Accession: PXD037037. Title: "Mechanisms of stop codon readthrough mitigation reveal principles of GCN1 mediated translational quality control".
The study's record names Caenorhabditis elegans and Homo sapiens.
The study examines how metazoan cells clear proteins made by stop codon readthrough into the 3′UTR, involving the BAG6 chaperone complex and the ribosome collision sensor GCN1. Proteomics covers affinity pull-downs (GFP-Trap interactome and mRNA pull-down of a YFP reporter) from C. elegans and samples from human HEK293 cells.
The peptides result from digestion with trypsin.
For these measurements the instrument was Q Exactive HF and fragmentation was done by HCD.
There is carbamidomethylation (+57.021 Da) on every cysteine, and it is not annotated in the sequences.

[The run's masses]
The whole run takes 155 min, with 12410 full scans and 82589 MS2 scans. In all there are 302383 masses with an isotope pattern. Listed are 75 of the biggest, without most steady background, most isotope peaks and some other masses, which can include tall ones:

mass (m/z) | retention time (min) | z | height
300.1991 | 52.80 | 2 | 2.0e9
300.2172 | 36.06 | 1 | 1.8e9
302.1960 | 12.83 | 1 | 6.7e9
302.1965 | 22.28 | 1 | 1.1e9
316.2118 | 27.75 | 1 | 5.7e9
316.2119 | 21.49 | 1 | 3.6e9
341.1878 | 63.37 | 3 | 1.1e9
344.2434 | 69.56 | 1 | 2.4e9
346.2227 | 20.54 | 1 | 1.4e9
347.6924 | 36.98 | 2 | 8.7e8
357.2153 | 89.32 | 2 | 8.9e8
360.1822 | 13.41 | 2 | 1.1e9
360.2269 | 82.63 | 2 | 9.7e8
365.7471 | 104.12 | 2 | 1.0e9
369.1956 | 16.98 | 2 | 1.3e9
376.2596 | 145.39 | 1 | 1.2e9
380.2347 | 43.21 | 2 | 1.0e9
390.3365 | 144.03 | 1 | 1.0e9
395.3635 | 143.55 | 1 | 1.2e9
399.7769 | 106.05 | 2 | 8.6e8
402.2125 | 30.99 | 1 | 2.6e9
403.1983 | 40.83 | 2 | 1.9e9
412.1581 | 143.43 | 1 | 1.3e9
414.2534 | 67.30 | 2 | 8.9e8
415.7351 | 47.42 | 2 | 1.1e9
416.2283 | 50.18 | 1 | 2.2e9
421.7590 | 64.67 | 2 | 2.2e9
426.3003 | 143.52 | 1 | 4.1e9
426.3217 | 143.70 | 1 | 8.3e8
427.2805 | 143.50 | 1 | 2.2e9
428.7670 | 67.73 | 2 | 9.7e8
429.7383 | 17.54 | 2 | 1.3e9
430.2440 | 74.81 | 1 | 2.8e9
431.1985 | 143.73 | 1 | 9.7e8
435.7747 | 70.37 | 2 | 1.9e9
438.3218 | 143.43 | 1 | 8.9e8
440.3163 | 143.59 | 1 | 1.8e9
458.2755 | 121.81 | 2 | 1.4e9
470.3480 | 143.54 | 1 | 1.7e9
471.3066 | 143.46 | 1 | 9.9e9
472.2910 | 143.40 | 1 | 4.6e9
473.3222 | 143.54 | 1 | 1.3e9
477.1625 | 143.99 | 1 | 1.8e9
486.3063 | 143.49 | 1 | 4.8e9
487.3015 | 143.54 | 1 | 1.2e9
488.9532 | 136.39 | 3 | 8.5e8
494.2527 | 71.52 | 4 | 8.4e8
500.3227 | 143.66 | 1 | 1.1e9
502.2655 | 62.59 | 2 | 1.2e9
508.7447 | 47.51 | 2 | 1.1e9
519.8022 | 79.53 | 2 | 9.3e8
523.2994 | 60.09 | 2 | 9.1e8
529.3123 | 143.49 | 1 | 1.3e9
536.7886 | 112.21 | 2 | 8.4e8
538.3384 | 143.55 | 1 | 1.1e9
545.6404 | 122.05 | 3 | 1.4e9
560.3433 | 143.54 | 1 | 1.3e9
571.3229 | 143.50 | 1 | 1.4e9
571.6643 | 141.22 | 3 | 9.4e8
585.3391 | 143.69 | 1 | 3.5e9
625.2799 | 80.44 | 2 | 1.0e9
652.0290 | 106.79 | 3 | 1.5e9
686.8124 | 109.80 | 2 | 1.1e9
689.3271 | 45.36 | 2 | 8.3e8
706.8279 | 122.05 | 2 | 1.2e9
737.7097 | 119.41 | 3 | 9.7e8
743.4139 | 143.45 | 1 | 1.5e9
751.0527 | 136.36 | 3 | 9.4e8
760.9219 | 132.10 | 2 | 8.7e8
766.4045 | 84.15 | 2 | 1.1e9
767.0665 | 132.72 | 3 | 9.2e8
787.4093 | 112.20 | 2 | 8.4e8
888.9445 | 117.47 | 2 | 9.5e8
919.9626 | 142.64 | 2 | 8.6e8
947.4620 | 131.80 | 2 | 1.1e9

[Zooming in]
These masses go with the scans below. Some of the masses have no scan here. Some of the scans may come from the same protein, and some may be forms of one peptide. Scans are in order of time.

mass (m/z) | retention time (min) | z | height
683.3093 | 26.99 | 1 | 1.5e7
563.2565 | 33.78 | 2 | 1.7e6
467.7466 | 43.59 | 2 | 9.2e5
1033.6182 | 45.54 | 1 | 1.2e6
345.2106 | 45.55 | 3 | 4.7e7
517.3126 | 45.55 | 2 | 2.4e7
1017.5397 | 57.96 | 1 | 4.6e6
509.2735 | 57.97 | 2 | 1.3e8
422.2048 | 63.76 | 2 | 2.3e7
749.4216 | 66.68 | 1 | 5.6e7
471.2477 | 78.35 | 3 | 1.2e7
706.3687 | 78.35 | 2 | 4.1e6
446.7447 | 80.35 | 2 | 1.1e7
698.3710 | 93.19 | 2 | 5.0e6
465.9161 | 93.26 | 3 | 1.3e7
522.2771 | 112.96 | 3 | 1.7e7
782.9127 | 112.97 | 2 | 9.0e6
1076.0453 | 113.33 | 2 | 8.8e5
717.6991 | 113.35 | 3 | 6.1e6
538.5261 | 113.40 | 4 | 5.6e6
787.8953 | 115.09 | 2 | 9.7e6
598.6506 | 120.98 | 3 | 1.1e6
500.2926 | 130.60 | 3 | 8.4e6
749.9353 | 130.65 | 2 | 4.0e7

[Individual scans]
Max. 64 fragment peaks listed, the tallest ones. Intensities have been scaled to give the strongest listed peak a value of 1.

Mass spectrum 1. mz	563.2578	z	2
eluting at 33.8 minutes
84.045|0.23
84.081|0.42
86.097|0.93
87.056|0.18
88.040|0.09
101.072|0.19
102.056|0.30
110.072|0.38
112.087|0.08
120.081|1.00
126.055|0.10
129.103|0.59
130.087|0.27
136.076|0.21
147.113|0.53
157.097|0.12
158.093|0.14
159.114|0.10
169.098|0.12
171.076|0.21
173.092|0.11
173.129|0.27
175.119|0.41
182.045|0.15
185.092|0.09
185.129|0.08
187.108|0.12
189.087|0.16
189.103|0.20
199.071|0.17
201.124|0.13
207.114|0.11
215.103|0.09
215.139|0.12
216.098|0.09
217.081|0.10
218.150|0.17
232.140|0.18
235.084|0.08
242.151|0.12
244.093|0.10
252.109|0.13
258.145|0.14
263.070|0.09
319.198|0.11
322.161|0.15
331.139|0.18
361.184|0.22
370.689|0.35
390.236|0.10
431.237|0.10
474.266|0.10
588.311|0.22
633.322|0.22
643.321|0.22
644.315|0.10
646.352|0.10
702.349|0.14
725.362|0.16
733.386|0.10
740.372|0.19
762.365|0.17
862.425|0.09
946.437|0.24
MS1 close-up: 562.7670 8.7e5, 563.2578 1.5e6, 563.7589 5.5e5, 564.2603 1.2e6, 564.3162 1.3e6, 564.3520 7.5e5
Peptide call: ESFENEATAK
ID confidence: 0.99
From: Uncharacterized protein B0495.5 (B0495.5, Q09214)
Ions assigned:
* 147.113 = y1
* 218.150 = y2
* 319.198 = y3
* 390.236 = y4
* 633.322 = y6
* 762.365 = y7
* 217.081 = b2
* 129.103 = y1-H2O
* 130.087 = y1-NH3
* 201.124 = y2-NH3
* 199.071 = b2-H2O
* 102.056 = a1
* 189.087 = a2
* 84.045 = immonium E-H2O
* 84.081 = immonium K-NH3
* 87.056 = immonium N
* 120.081 = immonium F

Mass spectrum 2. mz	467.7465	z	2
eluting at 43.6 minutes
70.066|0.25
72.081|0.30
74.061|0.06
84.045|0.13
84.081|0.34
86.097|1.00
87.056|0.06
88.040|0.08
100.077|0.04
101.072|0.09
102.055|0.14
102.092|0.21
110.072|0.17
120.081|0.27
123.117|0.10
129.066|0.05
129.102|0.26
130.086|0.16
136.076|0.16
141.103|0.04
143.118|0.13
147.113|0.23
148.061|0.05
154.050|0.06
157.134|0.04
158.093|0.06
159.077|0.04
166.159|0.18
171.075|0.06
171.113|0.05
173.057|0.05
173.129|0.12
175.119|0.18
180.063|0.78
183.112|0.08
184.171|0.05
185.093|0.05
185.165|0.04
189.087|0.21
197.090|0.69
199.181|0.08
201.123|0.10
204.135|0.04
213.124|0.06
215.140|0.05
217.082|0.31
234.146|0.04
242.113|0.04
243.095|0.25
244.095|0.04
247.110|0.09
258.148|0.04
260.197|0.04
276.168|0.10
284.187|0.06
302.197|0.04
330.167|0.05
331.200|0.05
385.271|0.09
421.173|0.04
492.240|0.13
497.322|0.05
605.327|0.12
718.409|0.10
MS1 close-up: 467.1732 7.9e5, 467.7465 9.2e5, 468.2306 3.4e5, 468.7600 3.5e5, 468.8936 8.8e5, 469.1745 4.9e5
Peptide call: SELLSETR
ID confidence: 0.98
From: Uncharacterized protein B0495.5 (B0495.5, Q09214)
Ions assigned:
* 175.119 = y1
* 276.168 = y2
* 492.240 = y4
* 605.327 = y5
* 718.409 = y6
* 217.082 = b2
* 330.167 = b3
* 158.093 = y1-NH3
* 189.087 = a2
* 74.061 = immonium T
* 84.045 = immonium E-H2O
* 86.097 = immonium L/I
* 102.055 = immonium E

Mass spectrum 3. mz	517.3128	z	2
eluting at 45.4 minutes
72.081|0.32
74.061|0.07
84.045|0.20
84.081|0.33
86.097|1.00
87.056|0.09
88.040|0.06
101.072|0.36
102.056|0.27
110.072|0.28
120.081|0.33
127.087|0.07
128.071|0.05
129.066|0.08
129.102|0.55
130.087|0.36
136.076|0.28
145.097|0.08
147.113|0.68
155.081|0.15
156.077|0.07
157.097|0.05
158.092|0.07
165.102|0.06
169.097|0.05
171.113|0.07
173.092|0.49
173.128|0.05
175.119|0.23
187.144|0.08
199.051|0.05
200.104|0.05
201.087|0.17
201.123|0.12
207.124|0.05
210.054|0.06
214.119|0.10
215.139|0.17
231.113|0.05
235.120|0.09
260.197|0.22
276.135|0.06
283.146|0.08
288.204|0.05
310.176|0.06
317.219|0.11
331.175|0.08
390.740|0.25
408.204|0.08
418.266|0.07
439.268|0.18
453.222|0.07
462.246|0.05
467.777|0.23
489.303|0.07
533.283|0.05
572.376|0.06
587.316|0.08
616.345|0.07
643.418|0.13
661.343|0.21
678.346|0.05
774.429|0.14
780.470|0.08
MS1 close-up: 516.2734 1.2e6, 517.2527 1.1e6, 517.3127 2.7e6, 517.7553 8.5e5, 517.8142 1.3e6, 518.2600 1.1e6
Peptide call: VGPHAAQILK
ID confidence: 0.99
From: Annexin (nex-3, Q27473)
Ions assigned:
* 147.113 = y1
* 260.197 = y2
* 572.376 = y5
* 643.418 = y6
* 780.470 = y7
* 390.740 = y7^2
* 439.268 = y8^2
* 467.777 = y9^2
* 157.097 = b2
* 462.246 = b5
* 533.283 = b6
* 661.343 = b7
* 331.175 = b7^2
* 774.429 = b8
* 130.087 = y1-NH3
* 129.102 = a2
* 127.087 = internal-GP-CO
* 155.081 = internal-GP
* 200.104 = internal-AQ
* 207.124 = internal-PH-CO
* 235.120 = internal-PH
* 72.081 = immonium V
* 84.045 = immonium Q-NH3
* 84.081 = immonium K-NH3
* 86.097 = immonium L/I
* 101.072 = immonium Q
* 110.072 = immonium H

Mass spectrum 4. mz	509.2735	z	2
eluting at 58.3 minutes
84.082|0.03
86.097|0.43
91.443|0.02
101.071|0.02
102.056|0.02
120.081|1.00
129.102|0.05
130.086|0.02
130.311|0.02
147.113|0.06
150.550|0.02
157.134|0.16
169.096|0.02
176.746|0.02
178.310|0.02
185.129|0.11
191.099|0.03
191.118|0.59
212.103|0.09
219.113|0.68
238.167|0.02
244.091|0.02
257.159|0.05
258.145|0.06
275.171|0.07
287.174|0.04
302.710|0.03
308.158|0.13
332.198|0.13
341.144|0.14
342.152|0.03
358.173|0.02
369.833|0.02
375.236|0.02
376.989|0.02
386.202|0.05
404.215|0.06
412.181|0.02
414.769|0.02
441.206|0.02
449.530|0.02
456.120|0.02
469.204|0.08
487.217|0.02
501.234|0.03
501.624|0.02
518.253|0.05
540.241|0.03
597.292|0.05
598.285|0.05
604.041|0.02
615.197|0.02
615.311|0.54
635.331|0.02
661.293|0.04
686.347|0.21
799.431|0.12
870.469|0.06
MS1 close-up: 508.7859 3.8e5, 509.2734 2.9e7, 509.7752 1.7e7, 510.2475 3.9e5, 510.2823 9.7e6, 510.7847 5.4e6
Peptide call: FALAPNEQK
ID confidence: 0.99
From: Cytochrome b-c1 complex subunit 8 (CELE_F45H10.2, O45525)
Ions assigned:
* 147.113 = y1
* 275.171 = y2
* 404.215 = y3
* 518.253 = y4
* 615.311 = y5
* 308.158 = y5^2
* 686.347 = y6
* 799.431 = y7
* 870.469 = y8
* 219.113 = b2
* 332.198 = b3
* 129.102 = y1-H2O
* 130.086 = y1-NH3
* 257.159 = y2-H2O
* 258.145 = y2-NH3
* 386.202 = y3-H2O
* 501.234 = y4-NH3
* 598.285 = y5-NH3
* 191.118 = a2
* 157.134 = internal-AL-CO
* 169.096 = internal-AP
* 185.129 = internal-AL
* 212.103 = internal-PN
* 244.091 = internal-NE
* 341.144 = internal-PNE
* 412.181 = internal-APNE
* 469.204 = internal-PNEQ
* 84.082 = immonium K-NH3
* 86.097 = immonium L/I
* 101.071 = immonium Q
* 102.056 = immonium E
* 120.081 = immonium F

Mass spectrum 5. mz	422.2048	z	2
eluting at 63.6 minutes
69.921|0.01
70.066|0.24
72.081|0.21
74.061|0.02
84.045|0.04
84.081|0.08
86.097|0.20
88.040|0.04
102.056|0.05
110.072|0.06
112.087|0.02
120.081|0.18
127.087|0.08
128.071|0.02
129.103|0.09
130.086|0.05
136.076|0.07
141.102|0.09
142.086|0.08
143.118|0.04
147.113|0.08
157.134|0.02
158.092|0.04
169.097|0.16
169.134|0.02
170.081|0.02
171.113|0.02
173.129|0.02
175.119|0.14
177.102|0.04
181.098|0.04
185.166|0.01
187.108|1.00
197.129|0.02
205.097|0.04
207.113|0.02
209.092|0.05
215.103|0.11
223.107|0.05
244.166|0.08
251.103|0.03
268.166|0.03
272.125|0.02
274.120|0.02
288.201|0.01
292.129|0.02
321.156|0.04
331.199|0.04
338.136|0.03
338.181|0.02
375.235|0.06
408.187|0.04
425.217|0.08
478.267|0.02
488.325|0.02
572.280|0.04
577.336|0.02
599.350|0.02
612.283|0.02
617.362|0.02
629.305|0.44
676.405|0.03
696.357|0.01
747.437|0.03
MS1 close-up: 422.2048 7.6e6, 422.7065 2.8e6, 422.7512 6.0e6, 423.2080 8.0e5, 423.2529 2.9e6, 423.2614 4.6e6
Peptide call: DVGFSYR
ID confidence: 0.80
From: Carboxypeptidase (ctsa-2, Q94269), if the peptide is right
Ions assigned:
* 175.119 = y1
* 338.181 = y2
* 425.217 = y3
* 572.280 = y4
* 629.305 = y5
* 215.103 = b2
* 272.125 = b3
* 158.092 = y1-NH3
* 321.156 = y2-NH3
* 408.187 = y3-NH3
* 612.283 = y5-NH3
* 88.040 = a1
* 187.108 = a2
* 177.102 = internal-GF-CO
* 205.097 = internal-GF
* 223.107 = internal-SY-CO
* 251.103 = internal-SY
* 274.120 = internal-GFS-H2O
* 292.129 = internal-GFS
* 72.081 = immonium V
* 112.087 = immonium R-NH3
* 120.081 = immonium F
* 136.076 = immonium Y

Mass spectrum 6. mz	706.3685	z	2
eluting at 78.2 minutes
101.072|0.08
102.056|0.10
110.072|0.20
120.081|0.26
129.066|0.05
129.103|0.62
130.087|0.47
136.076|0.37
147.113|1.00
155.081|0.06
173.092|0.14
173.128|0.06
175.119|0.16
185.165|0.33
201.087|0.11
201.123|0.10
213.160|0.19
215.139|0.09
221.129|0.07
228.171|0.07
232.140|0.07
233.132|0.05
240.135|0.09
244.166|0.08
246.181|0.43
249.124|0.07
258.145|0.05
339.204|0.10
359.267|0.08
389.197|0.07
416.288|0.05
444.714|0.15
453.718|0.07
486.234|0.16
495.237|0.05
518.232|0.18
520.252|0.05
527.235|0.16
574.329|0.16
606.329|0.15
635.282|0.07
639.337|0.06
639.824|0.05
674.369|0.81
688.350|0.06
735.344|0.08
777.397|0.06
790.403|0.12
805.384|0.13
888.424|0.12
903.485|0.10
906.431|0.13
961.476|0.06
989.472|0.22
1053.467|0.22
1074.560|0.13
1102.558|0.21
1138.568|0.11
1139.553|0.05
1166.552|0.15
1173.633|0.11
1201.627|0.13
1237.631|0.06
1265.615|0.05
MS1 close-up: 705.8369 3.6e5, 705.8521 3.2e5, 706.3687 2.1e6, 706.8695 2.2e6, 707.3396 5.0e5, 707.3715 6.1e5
Peptide call: AEYRDGLTM[Oxidation]LVK
ID confidence: 0.99
From: Annexin (nex-3, Q27473)
Ions assigned:
* 147.113 = y1
* 246.181 = y2
* 359.267 = y3
* 606.329 = y10^2
* 201.087 = b2
* 520.252 = b4
* 635.282 = b5
* 805.384 = b7
* 906.431 = b8
* 453.718 = b8^2
* 1053.467 = b9
* 527.235 = b9^2
* 1166.552 = b10
* 1265.615 = b11
* 129.103 = y1-H2O
* 130.087 = y1-NH3
* 228.171 = y2-H2O
* 574.329 = y10-CH4SO^2
* 888.424 = b8-H2O
* 444.714 = b8-H2O^2
* 989.472 = b9-CH4SO
* 518.232 = b9-H2O^2
* 1102.558 = b10-CH4SO
* 1201.627 = b11-CH4SO
* 173.092 = a2
* 1237.631 = a11
* 674.369 = parent-CH4SO^2
* 185.165 = internal-LV-CO
* 213.160 = internal-LV
* 215.139 = internal-LT
* 102.056 = immonium E
* 136.076 = immonium Y

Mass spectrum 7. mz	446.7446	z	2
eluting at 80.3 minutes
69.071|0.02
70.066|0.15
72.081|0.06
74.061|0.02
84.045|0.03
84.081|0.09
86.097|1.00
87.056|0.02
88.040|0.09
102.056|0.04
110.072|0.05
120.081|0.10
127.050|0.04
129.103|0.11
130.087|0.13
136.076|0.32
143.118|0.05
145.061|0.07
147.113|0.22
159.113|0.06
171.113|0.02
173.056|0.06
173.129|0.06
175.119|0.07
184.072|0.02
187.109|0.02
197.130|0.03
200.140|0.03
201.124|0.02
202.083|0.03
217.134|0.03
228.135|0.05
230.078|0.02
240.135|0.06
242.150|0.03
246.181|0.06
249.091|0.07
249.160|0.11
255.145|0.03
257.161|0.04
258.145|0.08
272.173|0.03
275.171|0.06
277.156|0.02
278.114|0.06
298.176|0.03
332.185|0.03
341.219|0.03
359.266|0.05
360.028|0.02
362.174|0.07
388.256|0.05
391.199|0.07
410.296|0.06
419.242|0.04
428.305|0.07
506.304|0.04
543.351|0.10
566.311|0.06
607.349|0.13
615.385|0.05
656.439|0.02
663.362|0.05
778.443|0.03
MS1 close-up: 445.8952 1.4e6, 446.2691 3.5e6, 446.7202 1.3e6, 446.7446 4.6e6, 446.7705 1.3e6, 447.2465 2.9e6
Compared with scan 6, the neutral mass is about 519.25 Da lighter. The peaks in common include scan 6's y1, y2 and y3.
Peptide call: DGLTM[Oxidation]LVK
ID confidence: 0.99
From: Annexin (nex-3, Q27473)
Ions assigned:
* 147.113 = y1
* 246.181 = y2
* 359.266 = y3
* 506.304 = y4
* 607.349 = y5
* 173.056 = b2
* 129.103 = y1-H2O
* 130.087 = y1-NH3
* 543.351 = y5-CH4SO
* 656.439 = y6-CH4SO
* 88.040 = a1
* 145.061 = a2
* 258.145 = a3
* 143.118 = internal-GL-CO
* 171.113 = internal-GL
* 249.091 = internal-TM[Oxidation]
* 362.174 = internal-LTM[Oxidation]
* 72.081 = immonium V
* 74.061 = immonium T
* 84.081 = immonium K-NH3
* 86.097 = immonium L/I

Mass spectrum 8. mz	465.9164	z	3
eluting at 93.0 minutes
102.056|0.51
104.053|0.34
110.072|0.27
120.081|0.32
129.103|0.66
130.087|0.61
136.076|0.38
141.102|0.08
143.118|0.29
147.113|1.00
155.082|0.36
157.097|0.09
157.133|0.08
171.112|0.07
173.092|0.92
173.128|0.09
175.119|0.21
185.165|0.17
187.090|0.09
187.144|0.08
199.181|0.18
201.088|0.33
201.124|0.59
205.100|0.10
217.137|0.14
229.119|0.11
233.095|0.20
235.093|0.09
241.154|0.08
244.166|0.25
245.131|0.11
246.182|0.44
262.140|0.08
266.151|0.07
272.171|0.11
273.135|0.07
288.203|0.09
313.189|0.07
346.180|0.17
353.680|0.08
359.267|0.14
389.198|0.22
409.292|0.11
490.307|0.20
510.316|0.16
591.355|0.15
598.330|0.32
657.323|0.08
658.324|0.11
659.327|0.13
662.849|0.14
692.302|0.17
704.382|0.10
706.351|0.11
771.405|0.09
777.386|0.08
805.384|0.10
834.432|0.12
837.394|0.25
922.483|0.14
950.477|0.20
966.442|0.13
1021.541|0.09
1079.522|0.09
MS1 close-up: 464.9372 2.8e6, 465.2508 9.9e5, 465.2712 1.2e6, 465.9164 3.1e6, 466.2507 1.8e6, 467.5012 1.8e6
Relative to scan 6, this peptide measures about 16.00 Da lighter. Shared peaks include that scan's b2, b7, y1, y2 and y3. Shifted by that mass, divided by the ion's charge: that scan's y10^2 to 598.330.
Peptide call: AEYRDGLTMLVK
ID confidence: 0.99
From: Annexin (nex-3, Q27473)
Ions assigned:
* 147.113 = y1
* 246.182 = y2
* 359.267 = y3
* 490.307 = y4
* 591.355 = y5
* 598.330 = y10^2
* 662.849 = y11^2
* 201.088 = b2
* 692.302 = b6
* 805.384 = b7
* 129.103 = y1-H2O
* 130.087 = y1-NH3
* 173.092 = a2
* 777.386 = a7
* 346.180 = internal-LTM
* 102.056 = immonium E
* 104.053 = immonium M
* 136.076 = immonium Y

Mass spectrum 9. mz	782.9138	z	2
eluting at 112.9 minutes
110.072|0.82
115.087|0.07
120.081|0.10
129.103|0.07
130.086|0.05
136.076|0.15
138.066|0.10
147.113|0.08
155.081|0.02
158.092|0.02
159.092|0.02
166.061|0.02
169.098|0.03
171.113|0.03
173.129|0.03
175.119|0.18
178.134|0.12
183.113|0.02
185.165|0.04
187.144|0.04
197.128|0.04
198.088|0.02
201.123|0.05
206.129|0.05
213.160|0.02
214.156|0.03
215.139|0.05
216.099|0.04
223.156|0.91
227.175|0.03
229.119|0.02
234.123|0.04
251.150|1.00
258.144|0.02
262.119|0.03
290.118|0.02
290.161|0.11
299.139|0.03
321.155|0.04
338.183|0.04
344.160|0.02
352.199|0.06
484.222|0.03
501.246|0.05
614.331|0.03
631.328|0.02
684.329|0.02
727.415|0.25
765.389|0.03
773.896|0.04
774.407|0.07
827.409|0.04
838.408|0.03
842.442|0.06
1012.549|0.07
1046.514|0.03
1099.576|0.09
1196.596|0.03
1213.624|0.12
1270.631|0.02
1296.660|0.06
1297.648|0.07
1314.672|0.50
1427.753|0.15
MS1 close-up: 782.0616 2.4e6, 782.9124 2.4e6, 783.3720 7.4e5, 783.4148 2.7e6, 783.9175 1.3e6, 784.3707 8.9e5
Peptide call: HLTNSGIDLLYYR
ID confidence: 0.99
From: Carboxypeptidase (ctsa-2, Q94269)
Ions assigned:
* 175.119 = y1
* 338.183 = y2
* 501.246 = y3
* 614.331 = y4
* 727.415 = y5
* 842.442 = y6
* 1012.549 = y8
* 1099.576 = y9
* 1213.624 = y10
* 1314.672 = y11
* 1427.753 = y12
* 251.150 = b2
* 352.199 = b3
* 838.408 = b8
* 158.092 = y1-NH3
* 321.155 = y2-NH3
* 484.222 = y3-NH3
* 1196.596 = y10-NH3
* 1296.660 = y11-H2O
* 1297.648 = y11-NH3
* 223.156 = a2
* 171.113 = internal-GI
* 187.144 = internal-LT-CO
* 197.128 = internal-LT-H2O
* 198.088 = internal-TN-H2O
* 201.123 = internal-ID-CO
* 215.139 = internal-LT
* 216.099 = internal-TN
* 227.175 = internal-LL
* 229.119 = internal-ID
* 258.144 = internal-SGI
* 110.072 = immonium H
* 136.076 = immonium Y

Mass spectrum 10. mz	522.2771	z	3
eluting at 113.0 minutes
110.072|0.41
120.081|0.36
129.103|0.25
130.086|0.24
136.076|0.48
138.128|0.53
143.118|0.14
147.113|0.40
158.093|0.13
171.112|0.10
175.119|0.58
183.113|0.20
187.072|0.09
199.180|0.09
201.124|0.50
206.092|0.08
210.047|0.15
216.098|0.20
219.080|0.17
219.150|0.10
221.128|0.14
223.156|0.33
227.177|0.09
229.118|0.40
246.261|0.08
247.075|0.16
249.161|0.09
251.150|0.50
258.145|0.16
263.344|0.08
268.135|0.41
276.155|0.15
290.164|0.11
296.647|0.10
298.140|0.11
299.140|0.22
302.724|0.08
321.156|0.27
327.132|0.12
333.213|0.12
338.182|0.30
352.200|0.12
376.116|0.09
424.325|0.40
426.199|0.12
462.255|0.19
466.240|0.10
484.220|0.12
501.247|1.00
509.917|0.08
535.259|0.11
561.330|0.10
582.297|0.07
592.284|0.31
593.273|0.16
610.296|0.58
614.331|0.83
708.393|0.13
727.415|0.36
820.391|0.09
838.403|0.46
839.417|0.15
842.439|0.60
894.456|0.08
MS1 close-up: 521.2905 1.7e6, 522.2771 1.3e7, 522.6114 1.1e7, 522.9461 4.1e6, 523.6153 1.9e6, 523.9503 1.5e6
Same neutral mass as scan 9, at another charge and at about the same time. The peaks in common include scan 9's b3, b8, y1, y2, y3, y4, y5 and y6.
Peptide call: HLTNSGIDLLYYR
ID confidence: 0.99
From: Carboxypeptidase (ctsa-2, Q94269)
Ions assigned:
* 175.119 = y1
* 338.182 = y2
* 501.247 = y3
* 614.331 = y4
* 727.415 = y5
* 842.439 = y6
* 251.150 = b2
* 352.200 = b3
* 466.240 = b4
* 610.296 = b6
* 838.403 = b8
* 158.093 = y1-NH3
* 321.156 = y2-NH3
* 484.220 = y3-NH3
* 535.259 = b5-H2O
* 268.135 = b5-H2O^2
* 592.284 = b6-H2O
* 593.273 = b6-NH3
* 296.647 = b6-H2O^2
* 820.391 = b8-H2O
* 223.156 = a2
* 582.297 = a6
* 143.118 = internal-GI-CO
* 171.112 = internal-GI
* 199.180 = internal-LL-CO
* 216.098 = internal-TN
* 227.177 = internal-LL
* 258.145 = internal-SGI
* 299.140 = internal-YY-CO
* 327.132 = internal-YY
* 110.072 = immonium H
* 136.076 = immonium Y
Likely also present: EVSQQVGEFVESVK (3+), giving y1 147.113, b2 229.118, y3 333.213, y4 462.255, y6 708.393, y8 894.456

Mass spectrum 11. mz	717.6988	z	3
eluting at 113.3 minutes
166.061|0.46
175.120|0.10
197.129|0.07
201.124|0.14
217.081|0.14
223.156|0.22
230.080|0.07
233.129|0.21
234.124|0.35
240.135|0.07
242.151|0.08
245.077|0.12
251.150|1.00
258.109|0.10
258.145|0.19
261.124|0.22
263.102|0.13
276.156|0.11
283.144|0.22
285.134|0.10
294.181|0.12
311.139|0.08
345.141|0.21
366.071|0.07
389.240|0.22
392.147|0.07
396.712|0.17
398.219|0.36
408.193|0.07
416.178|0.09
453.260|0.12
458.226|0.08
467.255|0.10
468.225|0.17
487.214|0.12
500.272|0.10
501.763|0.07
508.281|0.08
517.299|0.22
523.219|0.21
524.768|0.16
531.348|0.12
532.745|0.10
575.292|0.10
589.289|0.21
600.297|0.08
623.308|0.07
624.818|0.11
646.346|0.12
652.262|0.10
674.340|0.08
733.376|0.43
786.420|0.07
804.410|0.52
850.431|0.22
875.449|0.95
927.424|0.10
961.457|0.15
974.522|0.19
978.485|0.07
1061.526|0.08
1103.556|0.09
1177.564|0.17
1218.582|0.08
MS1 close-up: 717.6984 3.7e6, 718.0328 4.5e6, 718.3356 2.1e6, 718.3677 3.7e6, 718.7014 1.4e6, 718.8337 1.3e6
Peptide call: IHFKPYFDEVAASEQLEK
ID confidence: 0.99
From: Annexin (nex-3, Q27473)
Ions assigned:
* 276.156 = y2
* 389.240 = y3
* 517.299 = y4
* 646.346 = y5
* 733.376 = y6
* 804.410 = y7
* 875.449 = y8
* 974.522 = y9
* 1103.556 = y10
* 1218.582 = y11
* 251.150 = b2
* 398.219 = b3
* 467.255 = b7^2
* 524.768 = b8^2
* 1177.564 = b9
* 589.289 = b9^2
* 674.340 = b11^2
* 258.145 = y2-H2O
* 500.272 = y4-NH3
* 223.156 = a2
* 217.081 = internal-SE
* 233.129 = internal-PY-CO
* 242.151 = internal-QL
* 245.077 = internal-DE
* 258.109 = internal-EQ
* 261.124 = internal-PY
* 263.102 = internal-FD
* 283.144 = internal-YF-CO
* 285.134 = internal-HF
* 311.139 = internal-YF
* 345.141 = internal-SEQ
* 392.147 = internal-FDE
* 408.193 = internal-PYF
* 416.178 = internal-ASEQ
* 458.226 = internal-SEQL
* 523.219 = internal-PYFD
* 652.262 = internal-PYFDE

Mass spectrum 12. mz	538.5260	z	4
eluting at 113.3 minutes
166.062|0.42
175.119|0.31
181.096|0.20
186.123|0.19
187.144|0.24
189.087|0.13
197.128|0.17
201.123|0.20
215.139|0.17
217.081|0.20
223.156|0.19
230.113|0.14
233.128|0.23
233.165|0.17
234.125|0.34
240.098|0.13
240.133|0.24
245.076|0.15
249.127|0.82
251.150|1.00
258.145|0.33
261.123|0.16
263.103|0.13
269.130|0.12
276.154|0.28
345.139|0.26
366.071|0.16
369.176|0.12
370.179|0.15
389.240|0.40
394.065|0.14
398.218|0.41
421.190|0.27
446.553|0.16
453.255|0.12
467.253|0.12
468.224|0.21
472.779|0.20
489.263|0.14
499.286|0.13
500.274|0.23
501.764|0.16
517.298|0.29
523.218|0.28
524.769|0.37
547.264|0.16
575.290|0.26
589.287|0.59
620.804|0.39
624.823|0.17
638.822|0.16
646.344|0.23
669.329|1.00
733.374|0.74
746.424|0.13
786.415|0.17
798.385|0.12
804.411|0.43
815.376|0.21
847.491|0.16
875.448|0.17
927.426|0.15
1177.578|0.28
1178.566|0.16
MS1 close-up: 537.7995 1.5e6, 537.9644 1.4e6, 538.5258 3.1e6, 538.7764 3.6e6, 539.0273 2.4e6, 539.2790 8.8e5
The same neutral mass as scan 11, in a different charge state and at about the same time. Recurring here: that scan's b9^2, y2, y3, y4, y5, y6, y7 and y8.
Peptide call: IHFKPYFDEVAASEQLEK
ID confidence: 0.99
From: Annexin (nex-3, Q27473)
Ions assigned:
* 276.154 = y2
* 389.240 = y3
* 517.298 = y4
* 646.344 = y5
* 733.374 = y6
* 804.411 = y7
* 875.448 = y8
* 251.150 = b2
* 398.218 = b3
* 467.253 = b7^2
* 524.769 = b8^2
* 1177.578 = b9
* 589.287 = b9^2
* 638.822 = b10^2
* 258.145 = y2-H2O
* 499.286 = y4-H2O
* 500.274 = y4-NH3
* 223.156 = a2
* 230.113 = internal-AAS
* 345.139 = internal-SEQ
* 523.218 = internal-PYFD

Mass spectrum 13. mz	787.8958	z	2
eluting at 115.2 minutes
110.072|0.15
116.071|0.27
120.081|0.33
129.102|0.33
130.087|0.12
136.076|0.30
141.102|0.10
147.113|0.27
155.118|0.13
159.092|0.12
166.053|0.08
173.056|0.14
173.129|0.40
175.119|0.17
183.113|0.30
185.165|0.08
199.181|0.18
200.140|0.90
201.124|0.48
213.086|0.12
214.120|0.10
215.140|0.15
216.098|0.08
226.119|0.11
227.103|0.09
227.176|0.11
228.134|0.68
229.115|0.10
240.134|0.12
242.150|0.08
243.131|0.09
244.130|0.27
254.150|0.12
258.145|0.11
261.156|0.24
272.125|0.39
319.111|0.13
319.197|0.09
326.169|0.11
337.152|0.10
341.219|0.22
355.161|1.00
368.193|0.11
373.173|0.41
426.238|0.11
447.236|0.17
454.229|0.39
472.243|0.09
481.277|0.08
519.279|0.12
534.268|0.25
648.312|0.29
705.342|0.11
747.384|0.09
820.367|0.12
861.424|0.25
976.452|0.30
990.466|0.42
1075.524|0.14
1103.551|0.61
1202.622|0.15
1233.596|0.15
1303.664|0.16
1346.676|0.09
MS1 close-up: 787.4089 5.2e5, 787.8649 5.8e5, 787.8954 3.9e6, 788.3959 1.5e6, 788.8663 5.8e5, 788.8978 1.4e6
Peptide call: DGVTVIENVNSWNK
ID confidence: 0.99
From: Carboxypeptidase (ctsa-2, Q94269)
Ions assigned:
* 147.113 = y1
* 261.156 = y2
* 447.236 = y3
* 534.268 = y4
* 648.312 = y5
* 747.384 = y6
* 861.424 = y7
* 990.466 = y8
* 1103.551 = y9
* 1202.622 = y10
* 1303.664 = y11
* 173.056 = b2
* 272.125 = b3
* 373.173 = b4
* 472.243 = b5
* 129.102 = y1-H2O
* 130.087 = y1-NH3
* 355.161 = b4-H2O
* 454.229 = b5-H2O
* 244.130 = a3
* 173.129 = internal-VT-CO
* 183.113 = internal-VT-H2O
* 201.124 = internal-VT
* 214.120 = internal-NV
* 240.134 = internal-GVT-H2O
* 258.145 = internal-GVT
* 159.092 = immonium W
Likely also present: NILSAVGVDADAETAK (2+), giving b2 228.134, y3 319.197, b3 341.219, y5 519.279, y7 705.342, y8 820.367, y11 1075.524, y13 1233.596, y14 1346.676

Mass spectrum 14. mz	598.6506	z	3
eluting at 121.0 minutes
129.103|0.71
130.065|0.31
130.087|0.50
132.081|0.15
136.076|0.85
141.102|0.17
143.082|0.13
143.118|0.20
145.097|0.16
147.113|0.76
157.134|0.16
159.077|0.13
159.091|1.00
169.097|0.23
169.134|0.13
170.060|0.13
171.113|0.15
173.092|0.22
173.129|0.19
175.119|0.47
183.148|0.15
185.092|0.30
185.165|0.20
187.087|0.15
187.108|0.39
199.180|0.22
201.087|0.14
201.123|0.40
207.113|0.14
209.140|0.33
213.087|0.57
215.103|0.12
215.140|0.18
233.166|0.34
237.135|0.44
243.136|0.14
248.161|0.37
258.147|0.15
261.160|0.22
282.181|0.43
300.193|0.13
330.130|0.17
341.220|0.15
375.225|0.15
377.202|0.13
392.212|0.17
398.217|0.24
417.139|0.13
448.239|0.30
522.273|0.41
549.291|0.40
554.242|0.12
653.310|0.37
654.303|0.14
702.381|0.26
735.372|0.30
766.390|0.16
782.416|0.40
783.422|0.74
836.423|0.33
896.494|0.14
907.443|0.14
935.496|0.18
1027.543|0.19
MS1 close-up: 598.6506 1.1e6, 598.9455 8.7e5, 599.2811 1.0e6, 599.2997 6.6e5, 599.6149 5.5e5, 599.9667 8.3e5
Peptide call: HVVADMLPDIGNGVVEK as its M+1 isotope
ID confidence: 0.90
From: Methyltransferase domain-containing protein (rips-1, O01593)
Ions assigned:
* 147.113 = y1
* 375.225 = y3
* 702.381 = y7
* 1027.543 = y10
* 237.135 = b2
* 522.273 = b5
* 653.310 = b6
* 766.390 = b7
* 129.103 = y1-H2O
* 130.087 = y1-NH3
* 258.147 = y2-H2O
* 209.140 = a2

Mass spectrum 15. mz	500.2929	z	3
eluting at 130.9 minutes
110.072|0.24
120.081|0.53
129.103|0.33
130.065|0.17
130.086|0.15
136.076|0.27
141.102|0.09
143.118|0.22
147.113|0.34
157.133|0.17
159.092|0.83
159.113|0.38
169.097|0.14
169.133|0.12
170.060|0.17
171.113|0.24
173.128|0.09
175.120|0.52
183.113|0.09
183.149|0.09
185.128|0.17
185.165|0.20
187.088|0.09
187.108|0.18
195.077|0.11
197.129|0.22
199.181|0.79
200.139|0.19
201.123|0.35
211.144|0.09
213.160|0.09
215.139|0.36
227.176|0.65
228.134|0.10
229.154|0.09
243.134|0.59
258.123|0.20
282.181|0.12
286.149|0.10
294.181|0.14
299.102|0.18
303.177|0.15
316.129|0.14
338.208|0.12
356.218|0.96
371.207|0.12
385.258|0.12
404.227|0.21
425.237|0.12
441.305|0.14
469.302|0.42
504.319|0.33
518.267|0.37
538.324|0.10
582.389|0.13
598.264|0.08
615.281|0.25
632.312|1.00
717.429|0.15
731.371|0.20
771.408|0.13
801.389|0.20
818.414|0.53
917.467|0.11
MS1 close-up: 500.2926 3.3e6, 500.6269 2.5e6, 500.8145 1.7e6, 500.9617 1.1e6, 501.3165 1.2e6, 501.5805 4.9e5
Peptide call: ILEILVSVNNTQR
ID confidence: 0.99
From: Annexin (nex-3, Q27473)
Ions assigned:
* 175.120 = y1
* 303.177 = y2
* 404.227 = y3
* 518.267 = y4
* 632.312 = y5
* 731.371 = y6
* 818.414 = y7
* 227.176 = b2
* 356.218 = b3
* 469.302 = b4
* 582.389 = b5
* 286.149 = y2-NH3
* 615.281 = y5-NH3
* 801.389 = y7-NH3
* 338.208 = b3-H2O
* 199.181 = a2
* 441.305 = a4
* 159.113 = internal-VS-CO
* 169.097 = internal-VS-H2O
* 185.165 = internal-LV-CO
* 187.108 = internal-VS
* 213.160 = internal-LV
* 215.139 = internal-LE-CO
* 243.134 = internal-LE

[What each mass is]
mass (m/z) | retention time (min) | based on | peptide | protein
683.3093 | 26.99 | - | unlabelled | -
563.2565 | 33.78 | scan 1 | ESFENEATAK | B0495.5
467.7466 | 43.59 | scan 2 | SELLSETR | B0495.5
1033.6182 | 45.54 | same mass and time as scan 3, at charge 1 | VGPHAAQILK | nex-3
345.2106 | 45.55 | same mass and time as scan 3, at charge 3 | VGPHAAQILK | nex-3
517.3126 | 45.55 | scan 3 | VGPHAAQILK | nex-3
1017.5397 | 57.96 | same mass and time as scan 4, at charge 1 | FALAPNEQK | Cytochrome b-c1 complex subunit 8 (O45525)
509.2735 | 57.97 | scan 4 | FALAPNEQK | Cytochrome b-c1 complex subunit 8 (O45525)
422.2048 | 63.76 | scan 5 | DVGFSYR (uncertain) | ctsa-2, if the peptide is right
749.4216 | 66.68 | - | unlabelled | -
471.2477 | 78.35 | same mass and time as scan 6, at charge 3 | AEYRDGLTM[Oxidation]LVK | nex-3
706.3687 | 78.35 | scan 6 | AEYRDGLTM[Oxidation]LVK | nex-3
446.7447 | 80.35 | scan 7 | DGLTM[Oxidation]LVK | nex-3
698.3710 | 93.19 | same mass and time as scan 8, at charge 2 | AEYRDGLTMLVK | nex-3
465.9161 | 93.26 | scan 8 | AEYRDGLTMLVK | nex-3
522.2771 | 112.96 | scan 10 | HLTNSGIDLLYYR | ctsa-2
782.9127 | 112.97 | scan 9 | HLTNSGIDLLYYR | ctsa-2
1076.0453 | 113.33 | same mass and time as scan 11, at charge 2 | IHFKPYFDEVAASEQLEK | nex-3
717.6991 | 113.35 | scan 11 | IHFKPYFDEVAASEQLEK | nex-3
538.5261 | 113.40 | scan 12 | IHFKPYFDEVAASEQLEK | nex-3
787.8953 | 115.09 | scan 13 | DGVTVIENVNSWNK | ctsa-2
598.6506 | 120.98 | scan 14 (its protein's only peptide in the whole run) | HVVADMLPDIGNGVVEK as its M+1 isotope | rips-1 (rests on one peptide)
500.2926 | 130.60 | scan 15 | ILEILVSVNNTQR | nex-3
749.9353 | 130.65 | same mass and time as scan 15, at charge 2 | ILEILVSVNNTQR | nex-3

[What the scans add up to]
- Scans 1 and 2: 2 peptides of Uncharacterized protein B0495.5 (B0495.5, Q09214). These scans cover residues 75-84 and 657-664 of its 729 residues.
- Scans 3, 6, 7, 8, 11, 12 and 15: 5 peptides of Annexin (nex-3, Q27473). These scans cover residues 6-23, 33-45, 167-176 and 301-312 of its 317 residues.
- Scans 9, 10 and 13: 2 peptides of Carboxypeptidase (ctsa-2, Q94269). These scans cover residues 100-113 and 216-228 of its 2314 residues. Scan 5 may belong here too.